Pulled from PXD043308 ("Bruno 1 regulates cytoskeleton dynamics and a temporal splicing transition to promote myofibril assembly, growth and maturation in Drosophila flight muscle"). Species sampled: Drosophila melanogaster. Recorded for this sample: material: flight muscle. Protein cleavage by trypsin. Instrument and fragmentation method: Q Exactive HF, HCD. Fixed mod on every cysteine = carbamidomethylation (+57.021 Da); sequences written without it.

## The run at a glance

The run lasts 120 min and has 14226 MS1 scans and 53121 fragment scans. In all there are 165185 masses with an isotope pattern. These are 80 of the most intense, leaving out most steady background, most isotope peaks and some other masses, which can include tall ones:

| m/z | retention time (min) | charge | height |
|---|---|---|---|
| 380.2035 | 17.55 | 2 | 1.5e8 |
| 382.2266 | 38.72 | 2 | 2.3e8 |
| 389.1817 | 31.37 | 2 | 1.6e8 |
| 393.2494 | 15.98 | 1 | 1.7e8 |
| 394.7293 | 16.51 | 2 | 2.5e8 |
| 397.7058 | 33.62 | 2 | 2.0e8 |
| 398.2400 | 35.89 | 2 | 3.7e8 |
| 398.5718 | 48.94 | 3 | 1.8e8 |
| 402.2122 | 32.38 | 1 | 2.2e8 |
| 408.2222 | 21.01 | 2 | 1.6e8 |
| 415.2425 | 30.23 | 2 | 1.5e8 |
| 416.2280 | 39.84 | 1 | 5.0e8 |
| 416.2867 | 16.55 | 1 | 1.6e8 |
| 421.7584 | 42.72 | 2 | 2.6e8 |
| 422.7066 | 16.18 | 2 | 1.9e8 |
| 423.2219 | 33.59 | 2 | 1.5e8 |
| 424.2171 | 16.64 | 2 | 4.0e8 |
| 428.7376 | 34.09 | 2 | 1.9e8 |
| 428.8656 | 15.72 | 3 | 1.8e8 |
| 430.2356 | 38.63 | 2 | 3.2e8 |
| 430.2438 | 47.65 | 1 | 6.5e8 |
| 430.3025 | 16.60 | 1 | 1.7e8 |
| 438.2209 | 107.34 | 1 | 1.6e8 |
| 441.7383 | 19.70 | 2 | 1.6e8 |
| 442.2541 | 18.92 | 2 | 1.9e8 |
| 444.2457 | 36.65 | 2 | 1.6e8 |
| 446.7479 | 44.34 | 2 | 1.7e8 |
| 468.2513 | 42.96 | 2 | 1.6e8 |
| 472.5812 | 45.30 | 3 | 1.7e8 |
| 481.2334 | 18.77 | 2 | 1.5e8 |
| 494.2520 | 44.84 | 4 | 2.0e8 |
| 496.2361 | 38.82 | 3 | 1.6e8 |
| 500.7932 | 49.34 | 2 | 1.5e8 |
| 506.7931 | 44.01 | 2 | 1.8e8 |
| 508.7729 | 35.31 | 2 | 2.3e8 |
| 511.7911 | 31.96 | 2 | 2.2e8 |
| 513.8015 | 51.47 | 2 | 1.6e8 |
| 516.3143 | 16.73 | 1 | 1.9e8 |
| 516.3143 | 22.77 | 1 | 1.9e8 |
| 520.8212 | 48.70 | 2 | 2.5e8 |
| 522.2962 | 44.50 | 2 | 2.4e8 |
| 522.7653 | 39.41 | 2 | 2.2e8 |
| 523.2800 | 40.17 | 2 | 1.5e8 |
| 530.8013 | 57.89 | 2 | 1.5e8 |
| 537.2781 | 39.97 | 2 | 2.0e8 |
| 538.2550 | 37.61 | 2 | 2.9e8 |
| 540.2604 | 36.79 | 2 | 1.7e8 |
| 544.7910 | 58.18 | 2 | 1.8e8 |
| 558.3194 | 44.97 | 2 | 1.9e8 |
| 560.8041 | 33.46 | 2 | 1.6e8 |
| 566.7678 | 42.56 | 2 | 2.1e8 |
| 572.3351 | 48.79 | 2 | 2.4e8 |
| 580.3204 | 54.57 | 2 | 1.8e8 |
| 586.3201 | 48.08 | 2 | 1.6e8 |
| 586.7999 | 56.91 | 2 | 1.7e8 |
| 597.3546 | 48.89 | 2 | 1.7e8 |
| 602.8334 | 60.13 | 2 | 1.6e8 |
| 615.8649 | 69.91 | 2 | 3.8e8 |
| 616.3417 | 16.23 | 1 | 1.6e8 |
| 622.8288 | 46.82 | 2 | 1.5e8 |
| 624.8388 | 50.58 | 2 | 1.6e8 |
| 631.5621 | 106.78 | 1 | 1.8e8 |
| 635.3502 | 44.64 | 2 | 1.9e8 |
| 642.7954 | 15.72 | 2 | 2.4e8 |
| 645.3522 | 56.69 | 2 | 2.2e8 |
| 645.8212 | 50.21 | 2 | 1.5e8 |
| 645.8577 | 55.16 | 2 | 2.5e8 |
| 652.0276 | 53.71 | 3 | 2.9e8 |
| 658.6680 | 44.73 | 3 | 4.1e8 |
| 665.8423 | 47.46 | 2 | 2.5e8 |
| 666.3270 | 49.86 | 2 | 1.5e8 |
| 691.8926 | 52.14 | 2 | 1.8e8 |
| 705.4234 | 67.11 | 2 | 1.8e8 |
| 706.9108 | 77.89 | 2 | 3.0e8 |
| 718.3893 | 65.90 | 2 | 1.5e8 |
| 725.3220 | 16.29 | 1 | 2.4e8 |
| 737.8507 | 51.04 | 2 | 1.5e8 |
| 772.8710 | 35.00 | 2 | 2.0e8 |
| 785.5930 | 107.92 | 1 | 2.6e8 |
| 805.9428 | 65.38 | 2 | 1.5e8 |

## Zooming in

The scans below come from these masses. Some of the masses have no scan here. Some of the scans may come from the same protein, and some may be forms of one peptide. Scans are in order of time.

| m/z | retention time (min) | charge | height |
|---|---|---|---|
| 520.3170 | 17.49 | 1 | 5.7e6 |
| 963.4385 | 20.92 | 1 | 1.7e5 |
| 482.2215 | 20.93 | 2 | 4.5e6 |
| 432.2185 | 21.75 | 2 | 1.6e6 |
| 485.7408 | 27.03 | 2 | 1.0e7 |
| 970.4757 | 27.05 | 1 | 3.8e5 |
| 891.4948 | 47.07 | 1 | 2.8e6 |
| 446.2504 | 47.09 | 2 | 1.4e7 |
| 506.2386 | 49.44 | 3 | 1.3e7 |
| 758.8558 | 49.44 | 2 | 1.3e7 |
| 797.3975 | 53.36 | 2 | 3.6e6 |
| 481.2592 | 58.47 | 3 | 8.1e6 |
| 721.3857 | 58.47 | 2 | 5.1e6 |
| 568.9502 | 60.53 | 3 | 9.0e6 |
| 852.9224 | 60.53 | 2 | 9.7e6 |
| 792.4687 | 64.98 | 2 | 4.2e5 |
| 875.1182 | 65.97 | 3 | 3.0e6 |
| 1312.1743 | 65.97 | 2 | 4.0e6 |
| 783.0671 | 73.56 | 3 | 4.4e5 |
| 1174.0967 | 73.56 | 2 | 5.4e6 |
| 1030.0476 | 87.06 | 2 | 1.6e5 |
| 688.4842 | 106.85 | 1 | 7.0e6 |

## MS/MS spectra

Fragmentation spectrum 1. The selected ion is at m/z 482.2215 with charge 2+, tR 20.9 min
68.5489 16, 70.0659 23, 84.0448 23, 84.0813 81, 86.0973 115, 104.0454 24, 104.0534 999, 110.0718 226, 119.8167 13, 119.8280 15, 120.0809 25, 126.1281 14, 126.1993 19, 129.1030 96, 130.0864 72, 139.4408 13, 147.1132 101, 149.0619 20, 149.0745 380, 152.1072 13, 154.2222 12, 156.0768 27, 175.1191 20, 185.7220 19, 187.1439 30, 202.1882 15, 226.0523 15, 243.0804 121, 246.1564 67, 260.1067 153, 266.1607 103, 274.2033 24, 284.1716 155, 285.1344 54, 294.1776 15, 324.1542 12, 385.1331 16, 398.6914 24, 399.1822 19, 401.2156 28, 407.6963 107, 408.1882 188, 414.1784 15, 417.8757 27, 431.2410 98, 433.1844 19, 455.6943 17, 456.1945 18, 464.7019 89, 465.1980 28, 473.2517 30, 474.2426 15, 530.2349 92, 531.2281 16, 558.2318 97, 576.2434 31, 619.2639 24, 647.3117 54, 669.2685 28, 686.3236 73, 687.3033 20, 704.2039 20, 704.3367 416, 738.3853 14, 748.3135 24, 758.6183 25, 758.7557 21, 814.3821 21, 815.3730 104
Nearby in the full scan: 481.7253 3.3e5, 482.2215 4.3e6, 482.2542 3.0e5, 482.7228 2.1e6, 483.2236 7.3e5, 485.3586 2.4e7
Peptide: MQGSEFHK
Reliability: 99%
From: Fatty acid synthase (FASN1, B7Z001)
Fragment assignments:
ion	m/z
E-18 immonium	84.0448
K-17 immonium	84.0813
M immonium	104.0534
H immonium	110.0718
F immonium	120.0809
y(1)-18	129.1030
y(1)-17	130.0864
y(1)	147.1132
b(2)-17	243.0804
b(2)	260.1067
y(2)-18	266.1607
y(2)	284.1716
int(FH)	285.1344
y(7)-18^2	407.6963
y(7)-17^2	408.1882
int(EFH)	414.1784
y(3)	431.2410
y(5)	647.3117
y(6)-18	686.3236
y(6)	704.3367
y(7)-18	814.3821
y(7)-17	815.3730

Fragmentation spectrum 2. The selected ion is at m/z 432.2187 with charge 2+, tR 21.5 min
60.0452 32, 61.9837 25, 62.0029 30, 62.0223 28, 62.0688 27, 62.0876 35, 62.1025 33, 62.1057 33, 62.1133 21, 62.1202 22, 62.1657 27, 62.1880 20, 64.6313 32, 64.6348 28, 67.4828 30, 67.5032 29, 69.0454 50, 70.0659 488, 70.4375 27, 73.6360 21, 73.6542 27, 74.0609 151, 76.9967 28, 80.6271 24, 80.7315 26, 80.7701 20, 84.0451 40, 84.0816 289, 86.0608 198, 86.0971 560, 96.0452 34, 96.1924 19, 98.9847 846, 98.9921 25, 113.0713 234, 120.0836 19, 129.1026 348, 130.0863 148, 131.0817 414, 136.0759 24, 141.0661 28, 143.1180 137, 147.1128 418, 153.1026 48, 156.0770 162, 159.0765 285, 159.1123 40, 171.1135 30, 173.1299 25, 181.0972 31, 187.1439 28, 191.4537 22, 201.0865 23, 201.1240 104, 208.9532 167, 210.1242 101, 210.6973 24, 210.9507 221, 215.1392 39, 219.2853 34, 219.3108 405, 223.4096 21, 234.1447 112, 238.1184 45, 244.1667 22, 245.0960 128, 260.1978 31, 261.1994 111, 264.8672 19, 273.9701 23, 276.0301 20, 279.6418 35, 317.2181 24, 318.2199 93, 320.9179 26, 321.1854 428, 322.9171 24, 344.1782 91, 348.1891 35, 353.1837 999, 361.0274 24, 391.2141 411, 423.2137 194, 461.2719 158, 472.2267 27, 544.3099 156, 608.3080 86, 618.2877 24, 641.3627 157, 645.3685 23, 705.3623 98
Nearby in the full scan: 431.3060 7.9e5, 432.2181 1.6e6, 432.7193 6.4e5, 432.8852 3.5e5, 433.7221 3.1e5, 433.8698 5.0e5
Peptide: GTPM[Oxidation]LNSK
Reliability: 99%
From: Fatty acid synthase (FASN1, B7Z001)
Fragment assignments:
ion	m/z
S immonium	60.0452
P immonium	70.0659
T immonium	74.0609
K-17 immonium	84.0816
L/I immonium	86.0971
y(1)-18	129.1026
y(1)-17	130.0863
a(2)	131.0817
b(2)-18	141.0661
y(1)	147.1128
b(2)	159.0765
y(2)	234.1447
b(3)-18	238.1184
y(6)-64^2	321.1854
y(6)-18^2	344.1782
y(3)	348.1891
y(6)^2	353.1837
parent-18^2	423.2137
y(4)	461.2719
y(5)-64	544.3099
y(5)	608.3080
y(6)-64	641.3627
y(6)	705.3623

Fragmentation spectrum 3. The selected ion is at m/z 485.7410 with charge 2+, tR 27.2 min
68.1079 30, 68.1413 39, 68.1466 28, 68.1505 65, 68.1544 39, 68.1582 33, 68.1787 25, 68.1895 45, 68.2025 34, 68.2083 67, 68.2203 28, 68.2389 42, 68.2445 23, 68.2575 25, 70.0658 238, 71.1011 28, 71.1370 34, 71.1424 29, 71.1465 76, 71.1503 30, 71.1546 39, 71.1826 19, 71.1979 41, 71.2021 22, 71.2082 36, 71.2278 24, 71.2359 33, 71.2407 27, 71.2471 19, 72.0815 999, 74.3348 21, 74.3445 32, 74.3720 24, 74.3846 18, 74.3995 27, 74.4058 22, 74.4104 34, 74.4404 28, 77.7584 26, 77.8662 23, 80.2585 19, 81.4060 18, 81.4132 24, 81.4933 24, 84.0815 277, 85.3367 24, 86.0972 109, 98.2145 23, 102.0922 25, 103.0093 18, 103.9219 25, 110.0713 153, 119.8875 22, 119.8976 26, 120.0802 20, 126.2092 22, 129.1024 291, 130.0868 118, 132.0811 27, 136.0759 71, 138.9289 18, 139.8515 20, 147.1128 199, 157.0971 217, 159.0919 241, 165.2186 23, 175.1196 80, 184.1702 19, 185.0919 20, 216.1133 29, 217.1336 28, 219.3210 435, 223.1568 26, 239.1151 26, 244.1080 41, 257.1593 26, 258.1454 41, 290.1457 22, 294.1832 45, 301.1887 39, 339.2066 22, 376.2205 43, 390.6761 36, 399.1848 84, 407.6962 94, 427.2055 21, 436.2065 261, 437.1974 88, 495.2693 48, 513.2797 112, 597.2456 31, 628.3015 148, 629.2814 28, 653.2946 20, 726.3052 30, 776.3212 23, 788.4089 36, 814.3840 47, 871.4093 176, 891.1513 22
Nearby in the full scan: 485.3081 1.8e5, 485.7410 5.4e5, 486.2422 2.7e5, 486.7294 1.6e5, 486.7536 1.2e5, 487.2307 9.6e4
Peptide: VGWDHTQK
Reliability: 99%
From: Fatty acid synthase (FASN1, B7Z001)
Fragment assignments:
ion	m/z
V immonium	72.0815
K-17 immonium	84.0815
H immonium	110.0713
a(2)	129.1024
y(1)-17	130.0868
y(1)	147.1128
b(2)	157.0971
W immonium	159.0919
int(GW-28)	216.1133
int(HT)	239.1151
int(GW)	244.1080
y(2)-18	257.1593
y(2)-17	258.1454
y(3)	376.2205
y(6)-17^2	399.1848
y(6)^2	407.6962
y(7)-18^2	427.2055
y(7)^2	436.2065
y(4)-18	495.2693
y(4)	513.2797
y(5)	628.3015
y(6)	814.3840
y(7)	871.4093

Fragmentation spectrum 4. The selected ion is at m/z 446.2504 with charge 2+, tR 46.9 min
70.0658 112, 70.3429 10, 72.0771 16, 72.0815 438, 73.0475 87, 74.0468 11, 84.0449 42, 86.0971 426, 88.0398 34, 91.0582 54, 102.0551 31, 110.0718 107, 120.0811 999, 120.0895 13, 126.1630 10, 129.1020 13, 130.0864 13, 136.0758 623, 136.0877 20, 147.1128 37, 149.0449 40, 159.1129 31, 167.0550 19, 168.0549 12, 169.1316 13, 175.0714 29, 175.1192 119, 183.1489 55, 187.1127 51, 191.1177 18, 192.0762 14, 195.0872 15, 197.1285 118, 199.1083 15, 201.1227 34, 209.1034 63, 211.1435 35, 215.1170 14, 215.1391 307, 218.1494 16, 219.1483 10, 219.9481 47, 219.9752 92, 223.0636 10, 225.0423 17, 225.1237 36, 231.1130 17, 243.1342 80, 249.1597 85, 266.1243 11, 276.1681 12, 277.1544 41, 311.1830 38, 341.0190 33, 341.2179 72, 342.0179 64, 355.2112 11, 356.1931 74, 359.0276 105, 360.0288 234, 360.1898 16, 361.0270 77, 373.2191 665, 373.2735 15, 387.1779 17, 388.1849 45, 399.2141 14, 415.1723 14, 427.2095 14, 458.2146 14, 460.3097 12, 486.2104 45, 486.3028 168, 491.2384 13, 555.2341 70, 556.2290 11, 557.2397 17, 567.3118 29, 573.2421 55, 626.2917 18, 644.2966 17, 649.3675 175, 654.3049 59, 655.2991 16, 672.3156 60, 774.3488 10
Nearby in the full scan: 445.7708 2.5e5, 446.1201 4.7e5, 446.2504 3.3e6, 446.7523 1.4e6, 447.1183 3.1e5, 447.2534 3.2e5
Peptide: ELYLPTR
Reliability: 98%
From: Fatty acid synthase (FASN1, B7Z001)
Fragment assignments:
ion	m/z
P immonium	70.0658
E-18 immonium	84.0449
L/I immonium	86.0971
a(1)	102.0551
Y immonium	136.0758
y(1)	175.1192
int(LP-28)	183.1489
int(PT)	199.1083
int(LP)	211.1435
a(2)	215.1391
b(2)-18	225.1237
b(2)	243.1342
int(LY-28)	249.1597
y(2)	276.1681
int(LY)	277.1544
y(3)-18	355.2112
y(3)-17	356.1931
y(3)	373.2191
b(3)-18	388.1849
y(4)	486.3028
y(5)	649.3675

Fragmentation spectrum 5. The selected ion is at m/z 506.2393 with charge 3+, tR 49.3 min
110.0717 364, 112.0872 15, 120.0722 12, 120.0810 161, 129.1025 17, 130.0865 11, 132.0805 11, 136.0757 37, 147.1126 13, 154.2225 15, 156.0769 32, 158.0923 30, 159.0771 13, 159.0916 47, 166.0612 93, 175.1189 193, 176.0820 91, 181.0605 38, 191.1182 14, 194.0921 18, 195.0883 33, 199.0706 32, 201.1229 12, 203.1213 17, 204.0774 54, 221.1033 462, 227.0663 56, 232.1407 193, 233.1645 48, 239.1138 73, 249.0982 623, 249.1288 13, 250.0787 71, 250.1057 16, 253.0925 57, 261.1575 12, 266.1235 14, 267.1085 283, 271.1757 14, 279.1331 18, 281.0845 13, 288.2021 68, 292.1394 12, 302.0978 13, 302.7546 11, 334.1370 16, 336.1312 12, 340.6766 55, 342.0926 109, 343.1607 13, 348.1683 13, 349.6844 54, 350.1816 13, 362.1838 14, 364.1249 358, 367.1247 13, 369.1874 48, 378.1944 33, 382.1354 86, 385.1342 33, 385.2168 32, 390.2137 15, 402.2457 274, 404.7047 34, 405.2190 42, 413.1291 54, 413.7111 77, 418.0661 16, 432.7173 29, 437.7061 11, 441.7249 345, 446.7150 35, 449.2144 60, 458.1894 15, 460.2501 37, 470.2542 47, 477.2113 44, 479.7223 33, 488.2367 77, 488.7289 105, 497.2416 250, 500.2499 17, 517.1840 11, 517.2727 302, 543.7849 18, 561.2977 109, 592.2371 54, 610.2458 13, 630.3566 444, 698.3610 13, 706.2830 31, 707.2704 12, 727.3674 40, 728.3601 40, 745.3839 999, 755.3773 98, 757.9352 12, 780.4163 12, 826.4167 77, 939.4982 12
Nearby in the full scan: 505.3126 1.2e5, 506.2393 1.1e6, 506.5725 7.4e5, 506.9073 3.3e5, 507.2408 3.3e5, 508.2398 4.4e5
Peptide: EDDAFLAGHTIDGR
Reliability: 99%
From: Fatty acid synthase (FASN1, B7Z001)
Fragment assignments:
ion	m/z
H immonium	110.0717
R-17 immonium	112.0872
F immonium	120.0810
y(1)-17	158.0923
y(1)	175.1189
b(2)-18	227.0663
y(2)	232.1407
int(AGH)	266.1235
int(DDA)	302.0978
int(DAF)	334.1370
y(6)-18^2	340.6766
b(3)-18	342.0926
y(6)^2	349.6844
y(7)-18^2	369.1874
y(7)^2	378.1944
y(8)-18^2	404.7047
b(4)-18	413.1291
y(8)^2	413.7111
y(4)	460.2501
y(9)^2	470.2542
y(10)^2	543.7849
y(5)	561.2977
y(6)	698.3610
y(7)	755.3773
y(8)	826.4167
y(9)	939.4982

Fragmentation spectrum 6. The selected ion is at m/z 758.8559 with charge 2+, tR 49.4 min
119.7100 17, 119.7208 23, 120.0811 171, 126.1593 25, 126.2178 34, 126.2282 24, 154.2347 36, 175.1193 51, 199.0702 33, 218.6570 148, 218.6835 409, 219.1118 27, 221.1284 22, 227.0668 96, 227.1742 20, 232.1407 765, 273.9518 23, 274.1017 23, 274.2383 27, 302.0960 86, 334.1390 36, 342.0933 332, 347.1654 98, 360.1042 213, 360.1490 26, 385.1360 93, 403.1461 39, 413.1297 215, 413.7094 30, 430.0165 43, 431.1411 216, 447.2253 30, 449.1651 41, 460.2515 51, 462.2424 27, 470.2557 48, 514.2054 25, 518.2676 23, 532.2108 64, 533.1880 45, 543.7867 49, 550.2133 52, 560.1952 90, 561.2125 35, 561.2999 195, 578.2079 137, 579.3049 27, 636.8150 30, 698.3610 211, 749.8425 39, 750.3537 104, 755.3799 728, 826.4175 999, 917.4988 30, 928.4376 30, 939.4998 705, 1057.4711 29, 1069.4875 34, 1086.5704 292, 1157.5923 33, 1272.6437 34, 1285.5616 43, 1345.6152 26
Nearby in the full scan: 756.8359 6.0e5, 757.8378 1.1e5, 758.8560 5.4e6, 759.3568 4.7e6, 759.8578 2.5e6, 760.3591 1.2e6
Same neutral mass as scan 5, in a different charge state and at about the same time. Recurring here: that scan's y(5), y(6), y(7), y(8), y(8)^2, y(9), y(9)^2 and y(10)^2.
Peptide: EDDAFLAGHTIDGR
Reliability: 99%
From: Fatty acid synthase (FASN1, B7Z001)
Fragment assignments:
ion	m/z
F immonium	120.0811
y(1)	175.1193
int(AF)	219.1118
b(2)-18	227.0668
y(2)	232.1407
int(DDA)	302.0960
int(DAF)	334.1390
b(3)-18	342.0933
y(3)	347.1654
b(3)	360.1042
a(4)	403.1461
b(4)-18	413.1297
y(8)^2	413.7094
b(4)	431.1411
int(DAFL)	447.2253
int(DDAF)	449.1651
y(4)	460.2515
y(9)^2	470.2557
y(10)^2	543.7867
a(5)	550.2133
b(5)-18	560.1952
y(5)	561.2999
b(5)	578.2079
y(11)^2	579.3049
y(12)^2	636.8150
y(6)	698.3610
parent-18^2	749.8425
parent-17^2	750.3537
y(7)	755.3799
y(8)	826.4175
y(9)	939.4998
b(10)	1057.4711
y(10)	1086.5704
y(11)	1157.5923
y(12)	1272.6437
b(12)	1285.5616

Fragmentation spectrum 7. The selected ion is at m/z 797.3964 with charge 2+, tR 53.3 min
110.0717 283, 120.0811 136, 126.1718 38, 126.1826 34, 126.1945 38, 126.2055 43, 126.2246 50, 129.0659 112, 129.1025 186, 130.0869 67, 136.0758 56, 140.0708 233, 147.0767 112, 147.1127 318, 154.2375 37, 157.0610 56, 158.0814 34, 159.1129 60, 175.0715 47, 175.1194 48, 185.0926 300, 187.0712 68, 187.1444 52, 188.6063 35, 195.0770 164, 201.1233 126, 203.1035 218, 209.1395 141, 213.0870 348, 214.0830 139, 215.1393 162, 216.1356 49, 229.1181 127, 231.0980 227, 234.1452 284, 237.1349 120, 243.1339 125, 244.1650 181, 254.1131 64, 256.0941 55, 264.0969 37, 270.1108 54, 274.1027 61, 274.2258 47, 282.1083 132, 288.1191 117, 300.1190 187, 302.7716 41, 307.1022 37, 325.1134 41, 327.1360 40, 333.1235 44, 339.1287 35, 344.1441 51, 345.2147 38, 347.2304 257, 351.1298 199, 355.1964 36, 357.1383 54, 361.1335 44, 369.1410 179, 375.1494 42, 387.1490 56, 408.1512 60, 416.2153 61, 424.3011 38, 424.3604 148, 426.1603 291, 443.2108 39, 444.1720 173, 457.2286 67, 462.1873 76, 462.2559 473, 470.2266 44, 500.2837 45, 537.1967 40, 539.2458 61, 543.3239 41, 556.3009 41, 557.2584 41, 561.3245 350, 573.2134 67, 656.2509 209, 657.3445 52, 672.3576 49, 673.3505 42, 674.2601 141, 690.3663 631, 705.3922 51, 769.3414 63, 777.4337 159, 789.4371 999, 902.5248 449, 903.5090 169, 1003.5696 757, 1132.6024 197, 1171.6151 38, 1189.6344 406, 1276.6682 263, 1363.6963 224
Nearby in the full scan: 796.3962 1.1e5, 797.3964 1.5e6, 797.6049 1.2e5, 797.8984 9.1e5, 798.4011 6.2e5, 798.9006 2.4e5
Peptide: ETSSGETIVEVDLSK
Reliability: 99%
From: Fatty acid synthase (FASN1, B7Z001)
Fragment assignments:
ion	m/z
y(1)-18	129.1025
y(1)-17	130.0869
int(SS-28)	147.0767
y(1)	147.1127
int(SS-18)	157.0610
int(SS)	175.0715
int(GE)	187.0712
int(TI-28)	187.1444
int(LS)	201.1233
a(2)	203.1035
b(2)-18	213.0870
int(TI)	215.1393
y(2)-18	216.1356
int(VE)	229.1181
b(2)	231.0980
y(2)	234.1452
int(SGE-18)	256.0941
int(GET-18)	270.1108
int(SGE)	274.1027
int(GET)	288.1191
b(3)-18	300.1190
int(EVD)	344.1441
y(3)	347.2304
int(SSGE)	361.1335
int(SGET)	375.1494
b(4)-18	387.1490
b(5)-18	444.1720
int(EVDL)	457.2286
b(5)	462.1873
y(4)	462.2559
y(5)	561.3245
b(6)-18	573.2134
y(6)-18	672.3576
y(6)-17	673.3505
b(7)-18	674.2601
y(6)	690.3663
y(7)	789.4371
y(8)	902.5248
y(9)	1003.5696
y(10)	1132.6024
y(11)-18	1171.6151
y(11)	1189.6344
y(12)	1276.6682
y(13)	1363.6963

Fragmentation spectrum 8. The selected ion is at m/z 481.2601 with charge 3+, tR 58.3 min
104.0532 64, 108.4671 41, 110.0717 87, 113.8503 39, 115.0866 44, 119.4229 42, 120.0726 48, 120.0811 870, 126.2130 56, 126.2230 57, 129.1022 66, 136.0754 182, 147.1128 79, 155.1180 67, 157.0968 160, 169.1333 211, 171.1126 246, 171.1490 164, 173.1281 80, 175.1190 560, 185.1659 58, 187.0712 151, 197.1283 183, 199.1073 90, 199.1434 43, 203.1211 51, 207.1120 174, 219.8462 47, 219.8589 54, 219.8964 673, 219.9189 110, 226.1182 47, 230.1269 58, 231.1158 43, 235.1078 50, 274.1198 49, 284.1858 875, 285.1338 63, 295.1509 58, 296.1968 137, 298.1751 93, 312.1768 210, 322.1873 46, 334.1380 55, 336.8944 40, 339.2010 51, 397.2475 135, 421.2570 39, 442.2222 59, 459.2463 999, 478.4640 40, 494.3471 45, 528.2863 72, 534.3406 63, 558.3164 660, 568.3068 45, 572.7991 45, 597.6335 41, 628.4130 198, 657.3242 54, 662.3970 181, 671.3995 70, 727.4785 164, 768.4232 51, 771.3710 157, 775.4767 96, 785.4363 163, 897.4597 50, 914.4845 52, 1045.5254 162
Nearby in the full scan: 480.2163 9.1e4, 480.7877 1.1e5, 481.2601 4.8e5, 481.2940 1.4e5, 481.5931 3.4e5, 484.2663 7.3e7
Peptide: TPVVMENLVFHR
Reliability: 99%
From: Fatty acid synthase (FASN1, B7Z001)
Fragment assignments:
ion	m/z
M immonium	104.0532
H immonium	110.0717
F immonium	120.0811
int(PV-28)	169.1333
a(2)	171.1126
int(VV-28)	171.1490
y(1)	175.1190
int(PV)	197.1283
b(2)	199.1073
int(VV)	199.1434
int(VM-28)	203.1211
y(3)^2	230.1269
int(VM)	231.1158
int(FH)	285.1338
y(2)-17	295.1509
int(PVV)	296.1968
b(3)	298.1751
y(2)	312.1768
b(4)	397.2475
y(3)-17	442.2222
y(3)	459.2463
b(5)	528.2863
y(4)	558.3164
y(9)^2	572.7991
b(6)	657.3242
y(5)	671.3995
y(6)-17	768.4232
b(7)	771.3710
y(6)	785.4363
y(7)-17	897.4597
y(7)	914.4845
y(8)	1045.5254

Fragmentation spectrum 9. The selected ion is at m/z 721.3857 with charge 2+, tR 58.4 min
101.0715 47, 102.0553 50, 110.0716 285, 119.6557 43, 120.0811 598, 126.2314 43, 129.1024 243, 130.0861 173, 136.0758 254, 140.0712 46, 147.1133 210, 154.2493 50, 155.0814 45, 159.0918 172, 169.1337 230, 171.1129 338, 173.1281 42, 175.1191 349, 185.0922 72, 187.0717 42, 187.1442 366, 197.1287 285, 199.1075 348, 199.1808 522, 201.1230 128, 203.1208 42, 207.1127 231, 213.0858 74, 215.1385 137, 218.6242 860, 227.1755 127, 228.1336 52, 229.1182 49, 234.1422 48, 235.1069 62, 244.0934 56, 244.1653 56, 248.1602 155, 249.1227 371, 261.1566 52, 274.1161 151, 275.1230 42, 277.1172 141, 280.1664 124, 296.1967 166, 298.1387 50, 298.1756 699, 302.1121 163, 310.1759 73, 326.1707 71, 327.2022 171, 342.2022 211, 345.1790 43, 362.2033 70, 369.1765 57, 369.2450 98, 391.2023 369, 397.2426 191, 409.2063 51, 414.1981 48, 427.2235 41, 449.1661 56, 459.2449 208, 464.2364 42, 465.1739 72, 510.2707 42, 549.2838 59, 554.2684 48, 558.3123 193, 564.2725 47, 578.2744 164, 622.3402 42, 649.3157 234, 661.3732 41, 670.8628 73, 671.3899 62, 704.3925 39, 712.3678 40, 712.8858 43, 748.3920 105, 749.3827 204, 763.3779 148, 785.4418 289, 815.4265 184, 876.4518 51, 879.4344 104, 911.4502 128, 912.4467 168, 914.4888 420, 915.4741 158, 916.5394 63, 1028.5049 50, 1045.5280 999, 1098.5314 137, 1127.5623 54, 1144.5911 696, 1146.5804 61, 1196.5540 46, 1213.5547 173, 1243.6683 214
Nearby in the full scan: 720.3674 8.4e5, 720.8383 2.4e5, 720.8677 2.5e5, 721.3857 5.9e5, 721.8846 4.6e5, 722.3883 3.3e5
The same neutral mass as scan 8, at another charge and at about the same time. Recurring here: that scan's b(4), y(1), y(3), y(4), y(5), y(6), y(7) and y(8).
Peptide: TPVVMENLVFHR
Reliability: 99%
From: Fatty acid synthase (FASN1, B7Z001)
Fragment assignments:
ion	m/z
E immonium	102.0553
H immonium	110.0716
F immonium	120.0811
a(2)	171.1129
y(1)	175.1191
b(2)	199.1075
b(3)-18	280.1664
int(PVV)	296.1967
b(3)	298.1756
int(NLV)	327.2022
b(4)	397.2426
y(3)	459.2449
b(5)-18	510.2707
y(4)	558.3123
y(10)^2	622.3402
y(11)^2	670.8628
y(5)	671.3899
parent-18^2	712.3678
y(6)	785.4418
y(7)	914.4888
y(8)-17	1028.5049
y(8)	1045.5280
y(9)-17	1127.5623
y(9)	1144.5911
y(10)	1243.6683

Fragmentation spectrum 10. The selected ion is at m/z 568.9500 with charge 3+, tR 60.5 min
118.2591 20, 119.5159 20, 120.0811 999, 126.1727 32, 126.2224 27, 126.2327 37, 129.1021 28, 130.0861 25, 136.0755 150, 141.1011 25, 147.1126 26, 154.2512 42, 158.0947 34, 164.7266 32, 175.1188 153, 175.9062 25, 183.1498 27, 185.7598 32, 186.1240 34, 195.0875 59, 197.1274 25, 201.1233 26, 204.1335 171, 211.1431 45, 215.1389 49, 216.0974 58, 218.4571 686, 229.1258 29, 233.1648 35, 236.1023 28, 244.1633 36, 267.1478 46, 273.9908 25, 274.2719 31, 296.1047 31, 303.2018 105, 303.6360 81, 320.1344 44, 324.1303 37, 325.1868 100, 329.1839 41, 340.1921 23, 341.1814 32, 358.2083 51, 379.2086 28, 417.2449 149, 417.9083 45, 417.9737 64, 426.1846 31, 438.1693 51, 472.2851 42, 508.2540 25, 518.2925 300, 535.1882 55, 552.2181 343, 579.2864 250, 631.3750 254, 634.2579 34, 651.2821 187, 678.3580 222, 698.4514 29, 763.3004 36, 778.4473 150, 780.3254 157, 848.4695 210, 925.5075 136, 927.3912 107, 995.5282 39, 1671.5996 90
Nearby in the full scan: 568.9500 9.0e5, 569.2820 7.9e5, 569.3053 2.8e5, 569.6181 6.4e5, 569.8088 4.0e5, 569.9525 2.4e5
Peptide: GHENNVEFFLTNVGK
Reliability: 99%
From: Fatty acid synthase (FASN1, B7Z001)
Fragment assignments:
ion	m/z
F immonium	120.0811
y(1)-18	129.1021
y(1)-17	130.0861
y(1)	147.1126
y(2)-18	186.1240
b(2)	195.0875
int(LT-18)	197.1274
y(2)	204.1335
int(LT)	215.1389
int(TN)	216.0974
y(3)	303.2018
b(3)	324.1303
int(LTN)	329.1839
y(4)	417.2449
b(4)	438.1693
y(5)	518.2925
b(5)-17	535.1882
b(5)	552.2181
y(6)	631.3750
b(6)-17	634.2579
b(6)	651.2821
b(7)-17	763.3004
y(7)	778.4473
b(7)	780.3254
y(8)	925.5075
b(8)	927.3912
Likely co-fragmented peptide: AAFGLVAEGFR, charge 2, m/z 569.31; its peaks: y(1) 175.1188, y(3) 379.2086, y(4) 508.2540, y(5) 579.2864, y(6) 678.3580, y(9) 995.5282

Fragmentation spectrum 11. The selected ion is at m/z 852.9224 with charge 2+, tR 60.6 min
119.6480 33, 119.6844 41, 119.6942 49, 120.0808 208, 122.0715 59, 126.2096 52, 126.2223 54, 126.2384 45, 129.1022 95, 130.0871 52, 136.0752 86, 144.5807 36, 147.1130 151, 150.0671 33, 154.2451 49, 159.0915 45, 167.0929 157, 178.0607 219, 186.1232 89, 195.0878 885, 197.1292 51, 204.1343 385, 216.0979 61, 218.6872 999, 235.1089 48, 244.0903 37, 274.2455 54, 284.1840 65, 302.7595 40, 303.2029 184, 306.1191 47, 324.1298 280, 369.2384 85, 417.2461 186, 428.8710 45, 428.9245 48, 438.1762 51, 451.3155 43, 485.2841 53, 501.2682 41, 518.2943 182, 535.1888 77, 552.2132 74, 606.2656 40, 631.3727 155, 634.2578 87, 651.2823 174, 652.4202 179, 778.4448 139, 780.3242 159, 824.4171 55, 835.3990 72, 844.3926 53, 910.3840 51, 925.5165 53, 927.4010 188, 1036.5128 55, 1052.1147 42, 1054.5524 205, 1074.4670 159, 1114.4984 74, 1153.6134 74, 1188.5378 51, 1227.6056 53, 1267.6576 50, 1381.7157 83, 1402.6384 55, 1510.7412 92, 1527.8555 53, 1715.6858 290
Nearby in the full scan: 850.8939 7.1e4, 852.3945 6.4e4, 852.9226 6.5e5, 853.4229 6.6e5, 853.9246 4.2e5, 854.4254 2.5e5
The same neutral mass as scan 10, at another charge and at about the same time. Shared peaks include scan 10's y(1), y(2), y(3), y(4), y(5), y(6), y(7) and y(8).
Peptide: GHENNVEFFLTNVGK
Reliability: 99%
From: Fatty acid synthase (FASN1, B7Z001)
Fragment assignments:
ion	m/z
F immonium	120.0808
y(1)-18	129.1022
y(1)-17	130.0871
y(1)	147.1130
a(2)	167.0929
y(2)-18	186.1232
b(2)	195.0878
y(2)	204.1343
int(TN)	216.0979
y(3)	303.2029
b(3)-18	306.1191
b(3)	324.1298
y(4)	417.2461
b(4)	438.1762
y(5)-17	501.2682
y(5)	518.2943
b(5)-17	535.1888
b(5)	552.2132
y(6)	631.3727
b(6)-17	634.2578
b(6)	651.2823
y(7)	778.4448
b(7)	780.3242
y(14)^2	824.4171
parent-17^2	844.3926
b(8)-17	910.3840
y(8)	925.5165
b(8)	927.4010
y(9)	1054.5524
b(9)	1074.4670
y(10)	1153.6134
y(11)	1267.6576
y(12)	1381.7157
b(12)	1402.6384
y(13)	1510.7412

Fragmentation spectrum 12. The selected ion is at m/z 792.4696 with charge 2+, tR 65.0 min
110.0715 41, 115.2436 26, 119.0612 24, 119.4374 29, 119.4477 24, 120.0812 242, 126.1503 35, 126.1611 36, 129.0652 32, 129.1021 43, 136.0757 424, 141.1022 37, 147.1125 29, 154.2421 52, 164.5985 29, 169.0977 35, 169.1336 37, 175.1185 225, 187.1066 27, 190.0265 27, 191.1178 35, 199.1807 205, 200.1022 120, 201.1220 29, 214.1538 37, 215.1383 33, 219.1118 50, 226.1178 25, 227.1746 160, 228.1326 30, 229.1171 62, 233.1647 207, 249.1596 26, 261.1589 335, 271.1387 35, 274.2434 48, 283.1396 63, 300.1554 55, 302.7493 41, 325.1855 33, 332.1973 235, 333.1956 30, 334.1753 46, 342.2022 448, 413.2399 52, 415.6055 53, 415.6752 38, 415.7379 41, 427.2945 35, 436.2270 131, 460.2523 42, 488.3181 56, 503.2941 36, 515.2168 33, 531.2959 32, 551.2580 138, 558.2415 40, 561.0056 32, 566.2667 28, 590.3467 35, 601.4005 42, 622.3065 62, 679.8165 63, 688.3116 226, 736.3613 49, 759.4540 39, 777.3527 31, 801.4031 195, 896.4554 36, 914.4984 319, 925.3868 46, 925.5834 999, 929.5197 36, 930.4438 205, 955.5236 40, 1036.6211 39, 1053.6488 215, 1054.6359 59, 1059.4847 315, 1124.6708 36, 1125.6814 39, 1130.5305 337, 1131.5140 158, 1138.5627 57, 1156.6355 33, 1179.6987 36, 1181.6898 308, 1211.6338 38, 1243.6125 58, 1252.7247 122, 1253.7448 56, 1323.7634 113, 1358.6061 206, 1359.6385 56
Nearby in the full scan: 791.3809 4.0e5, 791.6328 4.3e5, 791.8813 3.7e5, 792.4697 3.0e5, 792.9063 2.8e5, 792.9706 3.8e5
Peptide: LFAAGAQPQVLTLVR
Reliability: 99%
From: Fatty acid synthase (FASN1, B7Z001)
Fragment assignments:
ion	m/z
F immonium	120.0812
y(1)	175.1185
int(AAG)	200.1022
a(2)	233.1647
b(2)	261.1589
int(AAGA)	271.1387
int(PQV)	325.1855
b(3)	332.1973
b(5)	460.2523
y(4)	488.3181
a(6)	503.2941
b(6)	531.2959
y(5)	601.4005
y(8)	925.5834
y(9)-17	1036.6211
y(9)	1053.6488
y(10)	1124.6708
y(10) 13C	1125.6814
y(11)	1181.6898
y(12)	1252.7247
y(13)	1323.7634

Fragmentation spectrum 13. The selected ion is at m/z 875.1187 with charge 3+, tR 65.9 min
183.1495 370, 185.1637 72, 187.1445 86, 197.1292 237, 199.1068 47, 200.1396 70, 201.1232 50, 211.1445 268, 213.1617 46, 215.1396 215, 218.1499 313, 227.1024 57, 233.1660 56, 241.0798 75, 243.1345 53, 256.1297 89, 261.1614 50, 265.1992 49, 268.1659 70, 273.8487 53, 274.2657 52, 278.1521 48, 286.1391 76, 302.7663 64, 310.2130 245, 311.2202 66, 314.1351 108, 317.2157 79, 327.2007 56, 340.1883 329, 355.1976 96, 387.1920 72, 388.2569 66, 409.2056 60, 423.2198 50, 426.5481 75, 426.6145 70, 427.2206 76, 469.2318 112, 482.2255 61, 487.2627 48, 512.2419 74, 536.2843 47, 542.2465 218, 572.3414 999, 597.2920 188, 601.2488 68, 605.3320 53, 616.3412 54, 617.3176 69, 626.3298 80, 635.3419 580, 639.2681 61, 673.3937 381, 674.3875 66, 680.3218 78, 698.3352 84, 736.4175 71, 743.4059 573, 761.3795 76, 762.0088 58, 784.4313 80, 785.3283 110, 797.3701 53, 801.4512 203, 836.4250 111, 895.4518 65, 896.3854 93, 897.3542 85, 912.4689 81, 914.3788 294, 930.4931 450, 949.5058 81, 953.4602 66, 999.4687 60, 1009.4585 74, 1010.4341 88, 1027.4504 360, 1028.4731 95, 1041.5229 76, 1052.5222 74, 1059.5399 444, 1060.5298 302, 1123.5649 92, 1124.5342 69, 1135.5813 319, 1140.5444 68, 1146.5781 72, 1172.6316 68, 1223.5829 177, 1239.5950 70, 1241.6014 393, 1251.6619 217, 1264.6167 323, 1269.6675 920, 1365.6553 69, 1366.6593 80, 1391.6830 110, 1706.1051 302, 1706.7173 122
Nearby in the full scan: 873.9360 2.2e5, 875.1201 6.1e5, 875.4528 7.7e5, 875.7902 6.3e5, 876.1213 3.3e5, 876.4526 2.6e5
Peptide: ITIPESIDNEELPLEEQTPSAVAK
Reliability: 99%
From: Fatty acid synthase (FASN1, B7Z001)
Fragment assignments:
ion	m/z
int(IP-28)	183.1495
a(2)	187.1445
b(2)-18	197.1292
int(TP)	199.1068
y(2)-18	200.1396
y(2)-17	201.1232
int(IP)	211.1445
b(2)	215.1396
y(2)	218.1499
int(PE)	227.1024
int(EL)	243.1345
int(PSA)	256.1297
int(TPS)	286.1391
b(3)-18	310.2130
int(PES)	314.1351
y(3)	317.2157
int(IPE)	340.1883
int(PSAV)	355.1976
y(4)	388.2569
int(IPES)	427.2206
int(EELP)	469.2318
int(PESID)	542.2465
y(6)	572.3414
int(PLEEQ)	597.2920
y(12)-18^2	626.3298
y(12)^2	635.3419
y(7)	673.3937
int(PLEEQT)	698.3352
b(7)-18	736.4175
y(8)-17	784.4313
y(8)	801.4512
y(9)-18	912.4689
y(9)	930.4931
y(10)-18	1041.5229
y(10)	1059.5399
y(11)	1172.6316
b(11)-18	1223.5829
b(11)	1241.6014
y(12)-18	1251.6619
y(12)	1269.6675

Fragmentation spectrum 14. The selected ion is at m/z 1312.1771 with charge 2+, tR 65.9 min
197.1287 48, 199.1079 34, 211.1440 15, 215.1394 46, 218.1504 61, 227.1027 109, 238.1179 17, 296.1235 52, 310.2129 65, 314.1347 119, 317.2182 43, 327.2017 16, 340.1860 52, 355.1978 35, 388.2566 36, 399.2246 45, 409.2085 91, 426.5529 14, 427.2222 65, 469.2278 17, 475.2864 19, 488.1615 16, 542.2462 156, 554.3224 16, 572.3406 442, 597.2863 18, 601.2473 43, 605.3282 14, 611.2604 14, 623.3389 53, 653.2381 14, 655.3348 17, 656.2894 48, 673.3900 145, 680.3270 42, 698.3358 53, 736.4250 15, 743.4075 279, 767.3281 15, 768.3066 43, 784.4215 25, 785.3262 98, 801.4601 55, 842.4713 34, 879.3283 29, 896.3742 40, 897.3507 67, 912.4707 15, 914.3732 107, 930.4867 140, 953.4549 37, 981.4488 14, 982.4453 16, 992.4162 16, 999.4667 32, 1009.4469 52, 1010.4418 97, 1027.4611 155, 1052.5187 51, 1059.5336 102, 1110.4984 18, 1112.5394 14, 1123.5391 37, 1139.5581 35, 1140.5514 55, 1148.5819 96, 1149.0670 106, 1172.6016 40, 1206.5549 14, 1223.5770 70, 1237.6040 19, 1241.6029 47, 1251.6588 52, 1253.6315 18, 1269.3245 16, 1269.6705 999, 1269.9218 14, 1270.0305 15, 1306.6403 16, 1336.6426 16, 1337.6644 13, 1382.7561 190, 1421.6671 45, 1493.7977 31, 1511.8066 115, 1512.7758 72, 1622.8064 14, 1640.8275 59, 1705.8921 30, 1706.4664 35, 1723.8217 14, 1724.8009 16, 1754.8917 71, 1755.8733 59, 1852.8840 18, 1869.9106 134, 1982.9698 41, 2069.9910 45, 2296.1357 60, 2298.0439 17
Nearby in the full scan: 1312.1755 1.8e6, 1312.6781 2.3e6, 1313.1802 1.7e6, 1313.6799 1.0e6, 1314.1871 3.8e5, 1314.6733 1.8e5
The same neutral mass as scan 13, in a different charge state and at about the same time. Shared peaks include that scan's y(3), y(4), y(6), y(7), y(8), y(9), y(10) and y(12).
Peptide: ITIPESIDNEELPLEEQTPSAVAK
Reliability: 99%
From: Fatty acid synthase (FASN1, B7Z001)
Fragment assignments:
ion	m/z
b(2)-18	197.1287
int(TP)	199.1079
int(IP)	211.1440
b(2)	215.1394
y(2)	218.1504
int(PE)	227.1027
int(PES-18)	296.1235
b(3)-18	310.2129
int(PES)	314.1347
y(3)	317.2182
int(IPE)	340.1860
int(PSAV)	355.1978
y(4)	388.2566
int(IPES)	427.2222
int(EELP)	469.2278
y(5)	475.2864
int(DNEE)	488.1615
int(PESID)	542.2462
b(5)	554.3224
y(6)	572.3406
int(PLEEQ)	597.2863
b(6)-18	623.3389
int(PESIDN)	656.2894
y(7)	673.3900
int(PLEEQT)	698.3358
b(7)-18	736.4250
y(8)-17	784.4215
y(8)	801.4601
y(9)-18	912.4707
y(9)	930.4867
y(10)	1059.5336
b(10)	1112.5394
y(21)-18^2	1139.5581
y(21)^2	1148.5819
y(11)	1172.6016
b(11)-18	1223.5770
b(11)	1241.6029
y(12)-18	1251.6588
y(12)	1269.6705
b(12)-18	1336.6426
b(12)-17	1337.6644
y(13)	1382.7561
y(14)-18	1493.7977
y(14)	1511.8066
y(15)-18	1622.8064
y(15)	1640.8275
y(16)	1754.8917
y(17)-17	1852.8840
y(17)	1869.9106
y(18)	1982.9698
y(19)	2069.9910
y(21)	2296.1357

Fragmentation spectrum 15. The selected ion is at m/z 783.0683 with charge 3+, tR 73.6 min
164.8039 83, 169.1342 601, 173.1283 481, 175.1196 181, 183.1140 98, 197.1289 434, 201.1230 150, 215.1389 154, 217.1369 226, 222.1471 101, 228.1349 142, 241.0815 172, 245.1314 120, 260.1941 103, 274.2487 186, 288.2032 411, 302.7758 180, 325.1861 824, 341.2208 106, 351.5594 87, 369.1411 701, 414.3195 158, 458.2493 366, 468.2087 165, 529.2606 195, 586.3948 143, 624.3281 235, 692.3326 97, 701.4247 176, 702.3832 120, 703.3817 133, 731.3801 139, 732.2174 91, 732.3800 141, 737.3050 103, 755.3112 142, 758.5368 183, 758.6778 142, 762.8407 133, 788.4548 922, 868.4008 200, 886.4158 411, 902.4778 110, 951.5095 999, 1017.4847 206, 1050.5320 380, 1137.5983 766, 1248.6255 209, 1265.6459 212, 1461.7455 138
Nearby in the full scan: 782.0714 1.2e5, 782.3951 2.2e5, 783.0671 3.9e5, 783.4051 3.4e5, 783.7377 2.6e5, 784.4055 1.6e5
Peptide: EEQVETGLPVQWYSDINVIK
Reliability: 90%
From: Fatty acid synthase (FASN1, B7Z001)
Fragment assignments:
ion	m/z
int(PV-28)	169.1342
int(PV)	197.1289
int(QV)	228.1349
b(2)-18	241.0815
y(2)	260.1941
int(PVQ)	325.1861
b(3)-18	369.1411
b(4)-18	468.2087
y(5)	586.3948
y(10)-18^2	624.3281
y(6)	701.4247
y(12)^2	731.3801
b(7)-18	755.3112
y(7)	788.4548
b(8)-18	868.4008
b(8)	886.4158
y(8)	951.5095
y(9)	1137.5983
y(10)-17	1248.6255
y(10)	1265.6459
y(12)	1461.7455

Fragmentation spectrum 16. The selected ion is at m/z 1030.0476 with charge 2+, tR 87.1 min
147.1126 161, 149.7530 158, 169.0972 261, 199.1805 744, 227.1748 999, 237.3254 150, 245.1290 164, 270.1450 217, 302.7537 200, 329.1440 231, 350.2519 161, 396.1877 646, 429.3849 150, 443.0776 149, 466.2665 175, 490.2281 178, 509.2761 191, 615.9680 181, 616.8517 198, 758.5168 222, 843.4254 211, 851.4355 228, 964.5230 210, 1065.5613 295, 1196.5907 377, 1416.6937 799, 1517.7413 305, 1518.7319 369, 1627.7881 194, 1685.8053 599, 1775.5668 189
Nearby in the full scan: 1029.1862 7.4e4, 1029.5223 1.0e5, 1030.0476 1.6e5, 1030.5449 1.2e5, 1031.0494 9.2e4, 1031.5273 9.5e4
Peptide: ILFPATGYMTLAWQTFAK
Reliability: 90%
From: Fatty acid synthase (FASN1, B7Z001)
Fragment assignments:
ion	m/z
y(1)	147.1126
int(PA)	169.0972
a(2)	199.1805
b(2)	227.1748
int(FP)	245.1290
int(PAT)	270.1450
y(4)	466.2665
int(PATGY)	490.2281
y(15)^2	843.4254
y(7)	851.4355
y(8)	964.5230
y(9)	1065.5613
y(10)	1196.5907
y(12)	1416.6937
y(13)	1517.7413
y(13) 13C	1518.7319
y(15)	1685.8053

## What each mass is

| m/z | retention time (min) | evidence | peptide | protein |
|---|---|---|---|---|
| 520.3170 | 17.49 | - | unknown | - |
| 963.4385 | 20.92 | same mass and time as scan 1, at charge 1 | MQGSEFHK | FASN1 |
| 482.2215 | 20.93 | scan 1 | MQGSEFHK | FASN1 |
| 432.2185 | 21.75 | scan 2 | GTPM[Oxidation]LNSK | FASN1 |
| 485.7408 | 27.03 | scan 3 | VGWDHTQK | FASN1 |
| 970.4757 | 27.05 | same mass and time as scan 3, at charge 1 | VGWDHTQK | FASN1 |
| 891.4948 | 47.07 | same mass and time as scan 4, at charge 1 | ELYLPTR | FASN1 |
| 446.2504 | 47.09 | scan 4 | ELYLPTR | FASN1 |
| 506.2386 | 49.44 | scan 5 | EDDAFLAGHTIDGR | FASN1 |
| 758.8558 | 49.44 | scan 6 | EDDAFLAGHTIDGR | FASN1 |
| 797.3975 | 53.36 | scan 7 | ETSSGETIVEVDLSK | FASN1 |
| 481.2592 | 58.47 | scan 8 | TPVVMENLVFHR | FASN1 |
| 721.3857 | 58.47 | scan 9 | TPVVMENLVFHR | FASN1 |
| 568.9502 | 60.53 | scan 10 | GHENNVEFFLTNVGK | FASN1 |
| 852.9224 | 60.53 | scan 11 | GHENNVEFFLTNVGK | FASN1 |
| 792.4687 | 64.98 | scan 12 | LFAAGAQPQVLTLVR | FASN1 |
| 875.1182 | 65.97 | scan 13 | ITIPESIDNEELPLEEQTPSAVAK | FASN1 |
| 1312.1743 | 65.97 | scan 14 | ITIPESIDNEELPLEEQTPSAVAK | FASN1 |
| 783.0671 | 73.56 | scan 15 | EEQVETGLPVQWYSDINVIK | FASN1 |
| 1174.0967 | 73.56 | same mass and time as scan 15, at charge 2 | EEQVETGLPVQWYSDINVIK | FASN1 |
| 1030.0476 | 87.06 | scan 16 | ILFPATGYMTLAWQTFAK | FASN1 |
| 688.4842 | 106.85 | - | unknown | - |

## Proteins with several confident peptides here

- Scans 1, 2, 3, 4, 5, 6, 7, 8, 9, 10, 11, 12, 13, 14, 15 and 16: 12 peptides of Fatty acid synthase (FASN1, B7Z001). These scans cover residues 928-957, 966-981, 990-1056, 1093-1116, 1178-1184 and 1205-1224 of its 2540 residues.